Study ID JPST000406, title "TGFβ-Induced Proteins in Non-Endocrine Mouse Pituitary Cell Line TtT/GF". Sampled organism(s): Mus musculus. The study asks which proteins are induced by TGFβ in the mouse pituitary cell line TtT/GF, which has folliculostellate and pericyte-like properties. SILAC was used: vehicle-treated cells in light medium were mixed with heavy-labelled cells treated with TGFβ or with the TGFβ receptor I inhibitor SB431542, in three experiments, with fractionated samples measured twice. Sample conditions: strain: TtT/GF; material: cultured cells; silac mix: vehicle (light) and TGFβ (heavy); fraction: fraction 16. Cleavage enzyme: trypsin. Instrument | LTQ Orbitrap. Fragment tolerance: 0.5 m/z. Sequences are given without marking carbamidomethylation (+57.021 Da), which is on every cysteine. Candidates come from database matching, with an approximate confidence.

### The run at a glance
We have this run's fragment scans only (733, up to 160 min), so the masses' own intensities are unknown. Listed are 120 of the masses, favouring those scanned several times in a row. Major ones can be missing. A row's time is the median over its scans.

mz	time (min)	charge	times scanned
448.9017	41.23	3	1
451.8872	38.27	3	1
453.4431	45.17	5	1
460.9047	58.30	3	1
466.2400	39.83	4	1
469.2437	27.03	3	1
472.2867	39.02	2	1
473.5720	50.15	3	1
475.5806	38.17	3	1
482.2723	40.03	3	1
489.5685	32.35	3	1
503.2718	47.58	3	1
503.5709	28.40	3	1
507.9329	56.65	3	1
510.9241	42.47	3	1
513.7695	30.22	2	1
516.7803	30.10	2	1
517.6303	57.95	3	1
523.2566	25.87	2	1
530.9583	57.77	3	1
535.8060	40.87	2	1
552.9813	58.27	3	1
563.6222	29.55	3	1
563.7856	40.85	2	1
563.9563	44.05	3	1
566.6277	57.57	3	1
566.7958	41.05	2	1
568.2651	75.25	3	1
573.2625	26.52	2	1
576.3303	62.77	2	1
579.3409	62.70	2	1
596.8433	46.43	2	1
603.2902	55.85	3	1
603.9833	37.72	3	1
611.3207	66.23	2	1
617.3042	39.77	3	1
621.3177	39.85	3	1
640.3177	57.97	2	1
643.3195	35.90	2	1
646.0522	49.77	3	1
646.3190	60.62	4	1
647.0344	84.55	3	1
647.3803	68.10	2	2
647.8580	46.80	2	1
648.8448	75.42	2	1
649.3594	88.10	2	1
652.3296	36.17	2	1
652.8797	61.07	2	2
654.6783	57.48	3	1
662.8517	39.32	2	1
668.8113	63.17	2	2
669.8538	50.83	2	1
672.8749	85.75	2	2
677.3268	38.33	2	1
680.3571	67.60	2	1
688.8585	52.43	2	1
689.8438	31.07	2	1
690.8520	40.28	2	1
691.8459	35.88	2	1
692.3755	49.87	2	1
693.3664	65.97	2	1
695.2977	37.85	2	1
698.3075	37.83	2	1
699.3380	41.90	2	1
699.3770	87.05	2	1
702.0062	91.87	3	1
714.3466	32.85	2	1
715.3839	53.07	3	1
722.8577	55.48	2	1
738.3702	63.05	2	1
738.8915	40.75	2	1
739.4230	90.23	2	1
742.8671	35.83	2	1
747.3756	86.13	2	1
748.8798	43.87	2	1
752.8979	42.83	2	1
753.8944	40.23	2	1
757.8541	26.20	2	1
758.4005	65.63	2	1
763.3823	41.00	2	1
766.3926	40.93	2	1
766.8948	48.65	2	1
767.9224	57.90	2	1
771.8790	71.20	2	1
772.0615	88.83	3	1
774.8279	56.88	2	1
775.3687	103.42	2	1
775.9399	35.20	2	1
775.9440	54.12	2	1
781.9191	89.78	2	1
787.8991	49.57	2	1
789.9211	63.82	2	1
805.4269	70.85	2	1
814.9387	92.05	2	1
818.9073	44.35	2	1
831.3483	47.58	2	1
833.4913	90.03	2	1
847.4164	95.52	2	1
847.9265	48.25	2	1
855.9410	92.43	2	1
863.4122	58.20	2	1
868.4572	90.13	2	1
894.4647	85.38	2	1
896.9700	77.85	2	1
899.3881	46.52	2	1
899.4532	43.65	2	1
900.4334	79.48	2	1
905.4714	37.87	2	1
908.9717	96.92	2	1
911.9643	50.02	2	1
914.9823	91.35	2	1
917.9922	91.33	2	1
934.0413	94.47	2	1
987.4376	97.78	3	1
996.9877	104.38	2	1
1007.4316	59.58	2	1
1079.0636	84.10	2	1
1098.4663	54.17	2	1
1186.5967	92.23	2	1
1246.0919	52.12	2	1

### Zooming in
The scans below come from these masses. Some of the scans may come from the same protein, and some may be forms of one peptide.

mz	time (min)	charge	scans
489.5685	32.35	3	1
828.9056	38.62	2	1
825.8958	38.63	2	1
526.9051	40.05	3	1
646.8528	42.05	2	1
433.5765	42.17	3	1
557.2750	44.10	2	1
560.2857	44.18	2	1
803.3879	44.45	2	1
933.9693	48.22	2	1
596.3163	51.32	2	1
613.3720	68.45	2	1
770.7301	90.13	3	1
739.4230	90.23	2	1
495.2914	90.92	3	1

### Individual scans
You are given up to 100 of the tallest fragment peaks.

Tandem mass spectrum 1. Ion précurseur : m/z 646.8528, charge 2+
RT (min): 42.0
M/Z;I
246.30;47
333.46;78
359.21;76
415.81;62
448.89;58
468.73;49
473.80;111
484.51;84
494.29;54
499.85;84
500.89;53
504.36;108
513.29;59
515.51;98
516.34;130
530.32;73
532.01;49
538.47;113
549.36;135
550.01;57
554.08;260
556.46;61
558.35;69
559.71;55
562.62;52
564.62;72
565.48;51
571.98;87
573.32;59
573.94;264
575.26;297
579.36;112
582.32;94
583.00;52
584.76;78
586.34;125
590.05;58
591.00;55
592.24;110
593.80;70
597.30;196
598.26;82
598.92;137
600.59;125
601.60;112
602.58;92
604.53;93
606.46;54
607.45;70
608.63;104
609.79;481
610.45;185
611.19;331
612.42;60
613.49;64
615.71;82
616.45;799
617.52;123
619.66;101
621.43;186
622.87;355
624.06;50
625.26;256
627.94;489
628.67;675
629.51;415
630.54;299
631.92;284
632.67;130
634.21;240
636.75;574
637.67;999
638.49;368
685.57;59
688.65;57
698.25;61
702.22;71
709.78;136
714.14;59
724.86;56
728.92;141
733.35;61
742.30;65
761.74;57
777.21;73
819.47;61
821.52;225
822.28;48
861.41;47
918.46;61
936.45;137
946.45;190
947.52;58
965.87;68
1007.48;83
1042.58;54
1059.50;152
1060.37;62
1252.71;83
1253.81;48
Peaks accounted for: y5 597.30, y7 821.52, y8 936.45, y8^2 468.73, y9 1007.48, y9^2 504.36, b9 946.45, b9^2 473.80, b10 1059.50, b11^2 573.94, y5-H2O 579.36, prec-H2O^2 637.67, y5 iso1 598.26, b9 iso1 947.52, b10 iso1 1060.37
Putative peptide: VSVADHSLHLSK
Certainty: 99%
Could also be: none close
From: Peroxiredoxin-4 (Prdx4, O08807)

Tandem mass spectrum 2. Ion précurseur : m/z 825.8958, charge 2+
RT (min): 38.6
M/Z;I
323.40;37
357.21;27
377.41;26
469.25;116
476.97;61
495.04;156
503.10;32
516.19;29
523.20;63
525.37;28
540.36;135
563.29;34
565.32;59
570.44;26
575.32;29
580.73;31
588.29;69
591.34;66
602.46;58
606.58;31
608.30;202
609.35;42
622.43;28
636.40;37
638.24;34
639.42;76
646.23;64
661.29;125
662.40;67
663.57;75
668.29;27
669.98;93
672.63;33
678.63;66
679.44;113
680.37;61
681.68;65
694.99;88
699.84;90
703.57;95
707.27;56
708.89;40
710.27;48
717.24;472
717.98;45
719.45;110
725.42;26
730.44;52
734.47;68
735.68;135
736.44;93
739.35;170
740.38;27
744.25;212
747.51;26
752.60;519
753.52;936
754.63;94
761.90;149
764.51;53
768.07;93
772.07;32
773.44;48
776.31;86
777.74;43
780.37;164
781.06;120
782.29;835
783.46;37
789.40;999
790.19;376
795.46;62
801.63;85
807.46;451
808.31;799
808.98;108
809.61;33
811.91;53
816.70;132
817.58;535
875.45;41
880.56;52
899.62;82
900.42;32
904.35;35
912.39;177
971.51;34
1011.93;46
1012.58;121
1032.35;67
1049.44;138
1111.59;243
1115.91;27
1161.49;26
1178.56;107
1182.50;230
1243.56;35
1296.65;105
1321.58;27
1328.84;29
Peaks accounted for: y4 469.25, y5 540.36, y6 639.42, y7 752.60, y8 912.39, y9 1049.44, y10 1178.56, y11^2 669.98, y12^2 719.45, y13^2 776.31, b5 602.46, b6 739.35, b7 899.62, b8 1012.58, b9 1111.59, b10 1182.50, b11 1296.65, b12^2 717.24, y6-NH3 622.43, y11-NH3 1321.58, b6 iso1 740.38
Putative peptide: VNVCEHCLVANHAK
Certainty: 99%
Could also be: none close
From: Zinc finger protein-like 1 (Zfpl1, Q9DB43)

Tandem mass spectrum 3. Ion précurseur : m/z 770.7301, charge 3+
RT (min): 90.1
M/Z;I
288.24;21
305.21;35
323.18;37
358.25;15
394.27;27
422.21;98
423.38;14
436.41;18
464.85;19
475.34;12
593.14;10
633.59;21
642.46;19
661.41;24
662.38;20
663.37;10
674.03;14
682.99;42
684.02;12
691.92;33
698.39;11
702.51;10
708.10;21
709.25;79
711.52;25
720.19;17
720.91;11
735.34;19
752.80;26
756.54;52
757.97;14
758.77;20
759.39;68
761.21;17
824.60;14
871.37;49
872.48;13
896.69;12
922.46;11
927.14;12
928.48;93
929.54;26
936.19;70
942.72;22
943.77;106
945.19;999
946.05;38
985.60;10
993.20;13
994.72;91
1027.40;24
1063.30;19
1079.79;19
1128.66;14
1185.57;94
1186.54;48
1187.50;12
Peaks accounted for: y7 661.41, y9 871.37, y10 928.48, y11 1027.40, y19^2 945.19, y20^2 994.72, y21^3 709.25, b3 323.18, b4 422.21, b13^2 691.92, y8-H2O 756.54, y19-H2O^2 936.19, b3-H2O 305.21, b13-H2O^2 682.99, b14-H2O^2 711.52, a4 394.27, b4 iso1 423.38, y9 iso1 872.48, y10 iso1 929.54
Putative peptide: GQHVPGSPFQFTVGPLGEGGAHK(+6.02)
Certainty: 99%
Could also be: none close
From: Filamin-A (Flna, Q8BTM8) (or a close relative)

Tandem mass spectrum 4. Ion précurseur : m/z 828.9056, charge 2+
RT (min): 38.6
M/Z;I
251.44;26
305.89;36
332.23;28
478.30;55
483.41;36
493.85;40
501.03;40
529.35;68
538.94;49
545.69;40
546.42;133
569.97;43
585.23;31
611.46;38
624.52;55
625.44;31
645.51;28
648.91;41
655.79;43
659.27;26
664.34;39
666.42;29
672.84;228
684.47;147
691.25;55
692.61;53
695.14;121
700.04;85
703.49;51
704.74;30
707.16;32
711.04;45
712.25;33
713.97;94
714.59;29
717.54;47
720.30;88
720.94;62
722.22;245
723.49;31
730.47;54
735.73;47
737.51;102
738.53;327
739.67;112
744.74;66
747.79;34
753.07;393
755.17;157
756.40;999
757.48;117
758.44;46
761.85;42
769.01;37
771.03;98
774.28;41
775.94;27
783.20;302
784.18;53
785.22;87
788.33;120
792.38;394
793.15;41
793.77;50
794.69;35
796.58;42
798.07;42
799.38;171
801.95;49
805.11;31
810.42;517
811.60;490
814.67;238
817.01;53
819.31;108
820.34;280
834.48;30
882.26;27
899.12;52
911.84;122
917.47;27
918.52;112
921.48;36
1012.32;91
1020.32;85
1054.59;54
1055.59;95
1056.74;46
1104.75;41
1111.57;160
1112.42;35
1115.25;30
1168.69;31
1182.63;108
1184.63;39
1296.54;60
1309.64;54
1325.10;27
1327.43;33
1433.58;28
Against scan 2, the neutral mass is about 6.02 Da heavier. Shared peaks include that scan's b9 and b10. Moved by the same mass: scan 2's y5 to 546.42, y6 to 645.51, y8 to 918.52, y9 to 1055.59, y10 to 1184.63.
Peaks accounted for: y5 546.42, y6 645.51, y8 918.52, y9 1055.59, y10 1184.63, y11^2 672.84, b9 1111.57, b10 1182.63, b13^2 753.07, y5-NH3 529.35, b5-NH3 585.23, b6-NH3 or y12^2 722.22, y9 iso1 1056.74, b9 iso1 1112.42
Putative peptide: VNVCEHCLVANHAK(+6.02)
Certainty: 99%
Could also be: none close
From: Zinc finger protein-like 1 (Zfpl1, Q9DB43)

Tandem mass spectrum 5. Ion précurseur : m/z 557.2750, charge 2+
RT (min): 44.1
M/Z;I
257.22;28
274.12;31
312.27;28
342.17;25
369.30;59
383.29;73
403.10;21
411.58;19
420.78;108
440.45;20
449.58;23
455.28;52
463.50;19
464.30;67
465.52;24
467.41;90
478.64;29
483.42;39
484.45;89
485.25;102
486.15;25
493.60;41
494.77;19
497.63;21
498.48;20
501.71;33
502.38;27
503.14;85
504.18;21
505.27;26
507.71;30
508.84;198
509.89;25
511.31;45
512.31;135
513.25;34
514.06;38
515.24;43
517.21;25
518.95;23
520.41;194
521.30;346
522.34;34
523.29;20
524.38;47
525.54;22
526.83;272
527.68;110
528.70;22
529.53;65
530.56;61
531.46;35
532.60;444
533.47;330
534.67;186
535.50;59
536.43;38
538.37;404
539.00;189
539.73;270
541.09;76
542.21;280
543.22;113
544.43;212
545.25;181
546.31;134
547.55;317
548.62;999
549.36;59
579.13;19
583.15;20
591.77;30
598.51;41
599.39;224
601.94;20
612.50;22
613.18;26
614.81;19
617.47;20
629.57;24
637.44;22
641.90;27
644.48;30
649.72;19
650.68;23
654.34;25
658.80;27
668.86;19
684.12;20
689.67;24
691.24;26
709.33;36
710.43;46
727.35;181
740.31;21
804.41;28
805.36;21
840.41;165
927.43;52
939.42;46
Peaks accounted for: y2 312.27, y3 383.29, y4 512.31, y5 599.39, y6 727.35, y7 840.41, y7^2 420.78, y8 927.43, b2 274.12, b4 515.24, b8 939.42, y6-H2O 709.33, b3-H2O 369.30, prec-H2O^2 548.62, y4 iso1 513.25
Putative peptide: WSLQSEAHR
Certainty: 99%
Could also be: none close
From: Fascin (Fscn1, Q61553)

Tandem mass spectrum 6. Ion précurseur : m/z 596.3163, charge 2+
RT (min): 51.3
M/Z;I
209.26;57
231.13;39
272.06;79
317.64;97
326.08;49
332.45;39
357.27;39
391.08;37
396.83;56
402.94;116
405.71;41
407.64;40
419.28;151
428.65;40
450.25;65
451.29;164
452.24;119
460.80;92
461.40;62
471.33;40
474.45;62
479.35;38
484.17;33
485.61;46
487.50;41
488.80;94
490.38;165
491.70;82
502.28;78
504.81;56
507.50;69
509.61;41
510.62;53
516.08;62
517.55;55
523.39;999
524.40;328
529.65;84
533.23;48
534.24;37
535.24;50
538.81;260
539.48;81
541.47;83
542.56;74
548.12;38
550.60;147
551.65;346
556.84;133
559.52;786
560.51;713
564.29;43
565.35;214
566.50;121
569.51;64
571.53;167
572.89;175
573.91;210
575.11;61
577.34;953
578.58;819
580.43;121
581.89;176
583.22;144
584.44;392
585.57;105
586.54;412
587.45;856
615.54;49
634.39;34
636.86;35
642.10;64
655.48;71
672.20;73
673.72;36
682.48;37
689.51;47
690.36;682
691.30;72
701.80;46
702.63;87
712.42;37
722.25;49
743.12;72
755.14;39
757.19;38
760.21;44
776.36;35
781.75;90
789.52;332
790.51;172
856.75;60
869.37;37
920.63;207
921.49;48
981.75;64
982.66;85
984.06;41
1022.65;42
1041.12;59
Peaks accounted for: y3 419.28, y4 490.38, y5 577.34, y6 690.36, y7 789.52, y8 920.63, y8^2 460.80, y10^2 538.81, b5 502.28, b5-H2O 484.17, prec-H2O^2 587.45, y6 iso1 691.30, y7 iso1 790.51, y8 iso1 921.49
Putative peptide: DGVMVLSATHR(+6.02)
Certainty: 99%
Could also be: none close
From: 5'-AMP-activated protein kinase subunit beta-1 (Prkab1, Q9R078)

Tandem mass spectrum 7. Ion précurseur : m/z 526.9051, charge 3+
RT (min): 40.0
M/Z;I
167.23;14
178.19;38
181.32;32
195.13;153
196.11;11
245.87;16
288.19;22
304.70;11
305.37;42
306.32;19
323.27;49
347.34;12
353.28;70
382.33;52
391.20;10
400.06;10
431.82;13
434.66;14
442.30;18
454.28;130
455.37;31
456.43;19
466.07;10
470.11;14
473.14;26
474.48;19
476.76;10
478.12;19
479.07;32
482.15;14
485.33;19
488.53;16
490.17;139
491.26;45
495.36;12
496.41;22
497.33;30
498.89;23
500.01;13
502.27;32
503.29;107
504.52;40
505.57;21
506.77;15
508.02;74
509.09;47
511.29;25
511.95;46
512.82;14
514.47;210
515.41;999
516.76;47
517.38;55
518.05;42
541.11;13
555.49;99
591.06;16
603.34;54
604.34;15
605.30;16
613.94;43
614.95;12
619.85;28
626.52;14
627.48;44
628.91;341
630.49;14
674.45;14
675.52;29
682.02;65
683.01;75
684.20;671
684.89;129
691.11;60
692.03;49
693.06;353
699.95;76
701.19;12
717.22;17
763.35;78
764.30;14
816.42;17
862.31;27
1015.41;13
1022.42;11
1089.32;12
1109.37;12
Peaks accounted for: y3 353.28, y4 490.17, y5 603.34, y6 763.35, y6^2 382.33, y7 862.31, y8^2 511.95, y9^2 555.49, y10^2 628.91, y11^2 693.06, b2 195.13, b3 323.27, b10^2 613.94, b12^2 699.95, y4 iso1 491.26, y5 iso1 604.34, y6 iso1 764.30
Putative peptide: GHQFSCVCLHGDR(+6.02)
Certainty: 99%
Could also be: none close
From: ATP-dependent RNA helicase DDX1 (Ddx1, Q91VR5)

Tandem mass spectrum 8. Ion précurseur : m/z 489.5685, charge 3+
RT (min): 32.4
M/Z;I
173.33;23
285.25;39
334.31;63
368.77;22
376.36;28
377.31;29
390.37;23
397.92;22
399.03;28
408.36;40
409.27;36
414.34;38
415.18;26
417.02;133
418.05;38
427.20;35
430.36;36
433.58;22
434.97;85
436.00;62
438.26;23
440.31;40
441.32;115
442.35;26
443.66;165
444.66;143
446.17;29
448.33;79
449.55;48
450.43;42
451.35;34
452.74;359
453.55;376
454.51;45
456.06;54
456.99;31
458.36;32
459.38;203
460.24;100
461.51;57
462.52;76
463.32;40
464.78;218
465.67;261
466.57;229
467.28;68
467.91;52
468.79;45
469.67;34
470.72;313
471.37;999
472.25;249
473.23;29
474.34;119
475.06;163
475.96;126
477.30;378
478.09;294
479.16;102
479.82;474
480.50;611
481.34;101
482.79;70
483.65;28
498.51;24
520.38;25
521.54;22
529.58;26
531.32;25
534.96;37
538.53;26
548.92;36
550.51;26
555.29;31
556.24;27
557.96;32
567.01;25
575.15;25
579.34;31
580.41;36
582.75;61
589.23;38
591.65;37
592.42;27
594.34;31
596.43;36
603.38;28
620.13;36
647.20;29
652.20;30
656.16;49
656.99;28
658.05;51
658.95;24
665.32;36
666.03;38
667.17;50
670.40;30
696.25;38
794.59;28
Peaks accounted for: y3 427.20, y5 670.40, b5 696.25
Putative peptide: HFYTFTNEHHK(+6.02)
Certainty: 85%
Could also be: something unlisted (prob. 15%)
From: Exosome complex exonuclease RRP44 (Dis3, Q9CSH3)

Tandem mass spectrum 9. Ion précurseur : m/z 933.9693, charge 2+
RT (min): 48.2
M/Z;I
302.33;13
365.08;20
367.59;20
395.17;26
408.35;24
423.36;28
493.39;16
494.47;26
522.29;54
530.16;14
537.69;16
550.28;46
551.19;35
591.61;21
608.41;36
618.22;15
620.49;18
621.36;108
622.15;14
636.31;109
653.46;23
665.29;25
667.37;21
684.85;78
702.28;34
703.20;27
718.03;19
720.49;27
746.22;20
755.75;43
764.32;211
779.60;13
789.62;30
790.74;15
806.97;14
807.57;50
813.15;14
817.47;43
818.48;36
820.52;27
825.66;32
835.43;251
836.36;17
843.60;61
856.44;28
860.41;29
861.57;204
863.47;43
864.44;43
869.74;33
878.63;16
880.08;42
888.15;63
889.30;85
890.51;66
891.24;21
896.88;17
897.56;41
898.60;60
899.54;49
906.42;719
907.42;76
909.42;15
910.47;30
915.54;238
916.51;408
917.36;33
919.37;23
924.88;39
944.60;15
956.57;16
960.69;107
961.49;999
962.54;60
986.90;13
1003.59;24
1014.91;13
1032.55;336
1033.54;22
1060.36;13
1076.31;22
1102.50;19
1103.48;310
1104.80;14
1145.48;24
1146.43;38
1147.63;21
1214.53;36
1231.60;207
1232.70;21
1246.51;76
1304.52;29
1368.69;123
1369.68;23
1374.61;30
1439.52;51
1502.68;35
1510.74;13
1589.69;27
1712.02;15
Peaks accounted for: y3 365.08, y6 621.36, y8 864.44, y9 961.49, y10 1032.55, y11 1103.48, y12 1231.60, y13 1368.69, y13^2 684.85, y14^2 720.49, y16^2 820.52, b7 636.31, b8 764.32, b9 835.43, b10 906.42, b11 1003.59, b13 1246.51, b15 1374.61, b16 1502.68, b17 1589.69, y12-NH3 1214.53, b9-H2O 817.47, b10-NH3 889.30, b9 iso1 836.36, b10 iso1 907.42, y9 iso1 962.54, y10 iso1 1033.54, y12 iso1 1232.70, y13 iso1 1369.68
Putative peptide: GAVEAAHQAAPGWGAQSPR(+6.02)
Certainty: 99%
Could also be: none close
From: Aldehyde dehydrogenase family 16 member A1 (Aldh16a1, Q571I9)

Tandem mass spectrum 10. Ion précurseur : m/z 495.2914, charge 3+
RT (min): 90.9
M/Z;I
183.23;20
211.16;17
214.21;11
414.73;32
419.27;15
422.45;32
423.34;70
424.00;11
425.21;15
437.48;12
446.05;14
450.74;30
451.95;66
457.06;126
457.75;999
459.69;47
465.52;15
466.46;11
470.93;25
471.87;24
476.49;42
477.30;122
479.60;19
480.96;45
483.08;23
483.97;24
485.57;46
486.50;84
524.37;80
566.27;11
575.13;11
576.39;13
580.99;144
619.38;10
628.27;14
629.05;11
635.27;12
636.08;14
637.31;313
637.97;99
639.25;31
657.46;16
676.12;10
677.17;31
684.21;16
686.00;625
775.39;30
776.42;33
Peaks accounted for: y7^2 423.34, y10^2 580.99, y11^2 637.31, y12^2 686.00, y12^3 457.75, b6 639.25, y9^2 or b5 524.37
Putative peptide: IPLLSDLNHQISK(+6.02)
Certainty: 99%
Could also be: none close
From: Peroxiredoxin-4 (Prdx4, O08807)

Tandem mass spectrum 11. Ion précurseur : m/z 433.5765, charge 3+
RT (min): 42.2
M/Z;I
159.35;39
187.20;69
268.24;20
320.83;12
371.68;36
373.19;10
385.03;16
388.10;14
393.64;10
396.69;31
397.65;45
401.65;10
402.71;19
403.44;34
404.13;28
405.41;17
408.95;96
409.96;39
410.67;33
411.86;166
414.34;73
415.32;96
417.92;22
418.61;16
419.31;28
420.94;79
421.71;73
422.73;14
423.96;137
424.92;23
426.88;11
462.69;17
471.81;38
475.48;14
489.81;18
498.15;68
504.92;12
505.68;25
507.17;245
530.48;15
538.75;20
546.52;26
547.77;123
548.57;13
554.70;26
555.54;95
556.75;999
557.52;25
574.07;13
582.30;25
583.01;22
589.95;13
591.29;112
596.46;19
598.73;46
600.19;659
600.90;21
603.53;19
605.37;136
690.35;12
Peaks accounted for: y7^2 414.34, y8^2 471.81, y9^2 507.17, y10^2 556.75, y11^2 600.19, b2 187.20, y10-H2O^2 547.77, b6-H2O or y11-H2O^2 591.29
Putative peptide: VSVADHSLHLSK(+6.02)
Certainty: 99%
Could also be: none close
From: Peroxiredoxin-4 (Prdx4, O08807)

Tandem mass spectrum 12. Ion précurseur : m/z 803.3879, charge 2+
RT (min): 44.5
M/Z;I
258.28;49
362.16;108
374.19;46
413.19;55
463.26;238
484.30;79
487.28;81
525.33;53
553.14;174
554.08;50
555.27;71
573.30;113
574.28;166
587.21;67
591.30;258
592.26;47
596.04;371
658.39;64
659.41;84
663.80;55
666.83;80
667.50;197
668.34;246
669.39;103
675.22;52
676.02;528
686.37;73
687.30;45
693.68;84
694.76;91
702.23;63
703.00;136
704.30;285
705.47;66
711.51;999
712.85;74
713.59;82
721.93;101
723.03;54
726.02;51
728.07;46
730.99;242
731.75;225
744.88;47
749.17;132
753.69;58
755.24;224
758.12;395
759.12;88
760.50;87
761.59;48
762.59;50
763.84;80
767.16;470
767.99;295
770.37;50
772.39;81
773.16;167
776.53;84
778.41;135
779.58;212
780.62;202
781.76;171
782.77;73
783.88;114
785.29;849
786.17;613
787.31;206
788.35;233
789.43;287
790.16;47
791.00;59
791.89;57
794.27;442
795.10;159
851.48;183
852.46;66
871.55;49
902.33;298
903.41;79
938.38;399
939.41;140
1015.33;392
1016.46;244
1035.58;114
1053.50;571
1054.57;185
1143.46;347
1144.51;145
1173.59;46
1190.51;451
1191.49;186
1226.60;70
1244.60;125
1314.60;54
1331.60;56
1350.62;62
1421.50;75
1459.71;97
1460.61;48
Peaks accounted for: y3 362.16, y4 463.26, y5 591.30, y6 704.30, y7 851.48, y8 938.38, y9 1053.50, y10 1190.51, y10^2 596.04, y11 1350.62, y11^2 676.02, y12 1421.50, y12^2 711.51, b5 553.14, b6 668.34, b7 755.24, b8 902.33, b9 1015.33, b10 1143.46, b11 1244.60, b12 1331.60, b13 1459.71, y5-H2O 573.30, y5-NH3 574.28, y6-H2O 686.37, y10-NH3 1173.59, b11-H2O 1226.60, b12-NH3 1314.60, a5 525.33, prec-H2O^2 794.27, b5 iso1 554.08, y5 iso1 592.26, b6 iso1 669.39, y6 iso1 705.47, y7 iso1 852.46, b8 iso1 903.41, y8 iso1 939.41, b9 iso1 1016.46, y9 iso1 1054.57, b10 iso1 1144.51, y10 iso1 1191.49, b13 iso1 1460.61
Putative peptide: AIACHDSFIQTSQK
Certainty: 99%
Could also be: none close
From: Protein S100-A11 (S100a11, P50543)

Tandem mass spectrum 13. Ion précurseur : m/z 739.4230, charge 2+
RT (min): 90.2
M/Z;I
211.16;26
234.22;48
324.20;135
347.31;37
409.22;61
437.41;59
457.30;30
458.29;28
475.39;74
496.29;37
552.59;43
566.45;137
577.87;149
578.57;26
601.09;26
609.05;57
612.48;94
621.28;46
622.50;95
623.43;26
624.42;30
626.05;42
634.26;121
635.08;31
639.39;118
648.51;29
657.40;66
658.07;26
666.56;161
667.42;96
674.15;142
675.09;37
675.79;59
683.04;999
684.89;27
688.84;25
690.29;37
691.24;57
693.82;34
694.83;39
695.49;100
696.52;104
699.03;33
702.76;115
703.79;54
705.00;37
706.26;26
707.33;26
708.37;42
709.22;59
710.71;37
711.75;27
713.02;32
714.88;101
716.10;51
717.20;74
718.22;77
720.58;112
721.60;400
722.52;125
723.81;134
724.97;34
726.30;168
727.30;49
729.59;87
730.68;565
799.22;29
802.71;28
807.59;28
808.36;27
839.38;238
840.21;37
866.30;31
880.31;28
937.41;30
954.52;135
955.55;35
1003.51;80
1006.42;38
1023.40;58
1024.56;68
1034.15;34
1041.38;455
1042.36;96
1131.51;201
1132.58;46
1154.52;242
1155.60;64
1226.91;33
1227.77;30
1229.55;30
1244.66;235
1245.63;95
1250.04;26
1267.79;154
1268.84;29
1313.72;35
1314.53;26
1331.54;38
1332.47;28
Compared with scan 10, this peptide measures about 6.02 Da lighter. The peaks in common include that scan's b6. Shifted by that mass, divided by the ion's charge: that scan's y10^2 to 577.87, y11^2 to 634.26, y12^2 to 683.04.
Peaks accounted for: y2 234.22, y3 347.31, y5 612.48, y6 726.30, y7 839.38, y8 954.52, y9 1041.38, y10 1154.52, y10^2 577.87, y11 1267.79, y11^2 634.26, y12^2 683.04, b2 211.16, b3 324.20, b6 639.39, b9 1003.51, b10 1131.51, b10^2 566.45, b11 1244.66, b12^2 666.56, y4-H2O 457.30, y6-H2O 708.37, y8-NH3 937.41, y9-H2O 1023.40, b6-H2O 621.28, b12-H2O 1313.72, a4 409.22, a5 496.29, prec-H2O^2 730.68, y6 iso1 727.30, y7 iso1 840.21, y8 iso1 955.55, y9 iso1 1042.36, b10 iso1 1132.58, y10 iso1 1155.60, b11 iso1 1245.63, y11 iso1 1268.84, b12-H2O iso1 1314.53
Putative peptide: IPLLSDLNHQISK
Certainty: 99%
Could also be: none close
From: Peroxiredoxin-4 (Prdx4, O08807)

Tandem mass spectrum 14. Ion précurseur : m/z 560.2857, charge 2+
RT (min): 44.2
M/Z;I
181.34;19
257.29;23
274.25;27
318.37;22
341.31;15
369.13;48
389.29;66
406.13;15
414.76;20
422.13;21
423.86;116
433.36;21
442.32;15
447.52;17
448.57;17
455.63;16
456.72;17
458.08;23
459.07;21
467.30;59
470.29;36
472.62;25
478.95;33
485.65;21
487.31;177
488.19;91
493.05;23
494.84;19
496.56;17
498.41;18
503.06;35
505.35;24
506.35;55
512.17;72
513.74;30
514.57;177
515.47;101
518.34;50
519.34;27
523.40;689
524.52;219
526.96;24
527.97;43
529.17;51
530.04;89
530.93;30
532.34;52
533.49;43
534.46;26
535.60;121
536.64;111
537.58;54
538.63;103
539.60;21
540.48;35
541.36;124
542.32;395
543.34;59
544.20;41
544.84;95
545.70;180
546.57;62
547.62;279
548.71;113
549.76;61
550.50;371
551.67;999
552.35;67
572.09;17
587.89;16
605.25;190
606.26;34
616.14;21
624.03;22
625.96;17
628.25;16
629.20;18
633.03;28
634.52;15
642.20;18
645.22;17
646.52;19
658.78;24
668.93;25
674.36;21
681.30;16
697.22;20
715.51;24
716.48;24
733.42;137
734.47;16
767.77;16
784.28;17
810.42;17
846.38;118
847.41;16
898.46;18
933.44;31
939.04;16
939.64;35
Against scan 5, this peptide measures about 6.02 Da heavier. Recurring here: that scan's b2. Moved by the same mass: scan 5's y2 to 318.37, y3 to 389.29, y4 to 518.34, y5 to 605.25, y6 to 733.42.
Peaks accounted for: y2 318.37, y3 389.29, y4 518.34, y5 605.25, y6 733.42, y7 846.38, y7^2 423.86, y8 933.44, b2 274.25, y6-NH3 716.48, a4 487.31, prec-H2O^2 551.67, y5 iso1 606.26, y6 iso1 734.47, y7 iso1 847.41
Putative peptide: WSLQSEAHR(+6.02)
Certainty: 99%
Could also be: none close
From: Fascin (Fscn1, Q61553)

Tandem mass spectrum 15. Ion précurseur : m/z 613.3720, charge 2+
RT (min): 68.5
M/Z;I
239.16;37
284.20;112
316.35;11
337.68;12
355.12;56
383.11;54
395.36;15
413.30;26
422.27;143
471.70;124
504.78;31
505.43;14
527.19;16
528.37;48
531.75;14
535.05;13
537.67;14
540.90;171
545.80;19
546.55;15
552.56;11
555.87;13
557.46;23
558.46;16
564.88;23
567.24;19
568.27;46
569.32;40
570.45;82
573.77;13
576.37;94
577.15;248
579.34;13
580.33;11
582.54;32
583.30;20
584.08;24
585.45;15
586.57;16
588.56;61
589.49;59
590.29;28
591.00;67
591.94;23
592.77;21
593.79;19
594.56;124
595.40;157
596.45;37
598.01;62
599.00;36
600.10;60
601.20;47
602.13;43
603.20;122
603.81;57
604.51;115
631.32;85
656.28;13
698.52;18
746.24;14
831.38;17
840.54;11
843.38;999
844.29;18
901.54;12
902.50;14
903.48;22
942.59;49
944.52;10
Peaks accounted for: y5 631.32, y7 843.38, y7^2 422.27, y8 942.59, y8^2 471.70, y9^2 528.37, b3 284.20, b4 383.11, b6 595.40, b6-H2O 577.15, a4 355.12, prec-H2O^2 604.51, b6 iso1 596.45, y7 iso1 844.29
Putative peptide: GLLVPDHVITR(+6.02)
Certainty: 99%
Could also be: none close
From: Adenylate kinase 4, mitochondrial (Ak4, Q9WUR9)

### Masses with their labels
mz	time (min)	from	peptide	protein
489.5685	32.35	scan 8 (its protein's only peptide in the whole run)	HFYTFTNEHHK(+6.02)	Dis3 (rests on one peptide)
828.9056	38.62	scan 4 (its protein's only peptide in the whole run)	VNVCEHCLVANHAK(+6.02)	Zfpl1 (rests on one peptide)
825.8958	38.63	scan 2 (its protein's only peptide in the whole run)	VNVCEHCLVANHAK	Zfpl1 (rests on one peptide)
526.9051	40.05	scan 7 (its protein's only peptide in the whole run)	GHQFSCVCLHGDR(+6.02)	Ddx1 (rests on one peptide)
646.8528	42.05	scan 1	VSVADHSLHLSK	Prdx4
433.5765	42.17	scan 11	VSVADHSLHLSK(+6.02)	Prdx4
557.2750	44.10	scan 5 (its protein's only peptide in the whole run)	WSLQSEAHR	Fscn1 (rests on one peptide)
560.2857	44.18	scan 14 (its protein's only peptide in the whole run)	WSLQSEAHR(+6.02)	Fscn1 (rests on one peptide)
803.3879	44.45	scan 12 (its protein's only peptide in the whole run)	AIACHDSFIQTSQK	S100a11 (rests on one peptide)
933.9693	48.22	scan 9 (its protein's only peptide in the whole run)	GAVEAAHQAAPGWGAQSPR(+6.02)	Aldh16a1 (rests on one peptide)
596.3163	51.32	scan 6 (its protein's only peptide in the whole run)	DGVMVLSATHR(+6.02)	Prkab1 (rests on one peptide)
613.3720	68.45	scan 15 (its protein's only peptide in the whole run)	GLLVPDHVITR(+6.02)	Ak4 (rests on one peptide)
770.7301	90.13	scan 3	GQHVPGSPFQFTVGPLGEGGAHK(+6.02)	Flna (or a close relative)
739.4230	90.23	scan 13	IPLLSDLNHQISK	Prdx4
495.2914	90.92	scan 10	IPLLSDLNHQISK(+6.02)	Prdx4

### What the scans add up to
- Scans 1, 10, 11 and 13: 2 peptides of Peroxiredoxin-4 (Prdx4, O08807). These scans cover residues 70-81 and 177-189 of its 274 residues.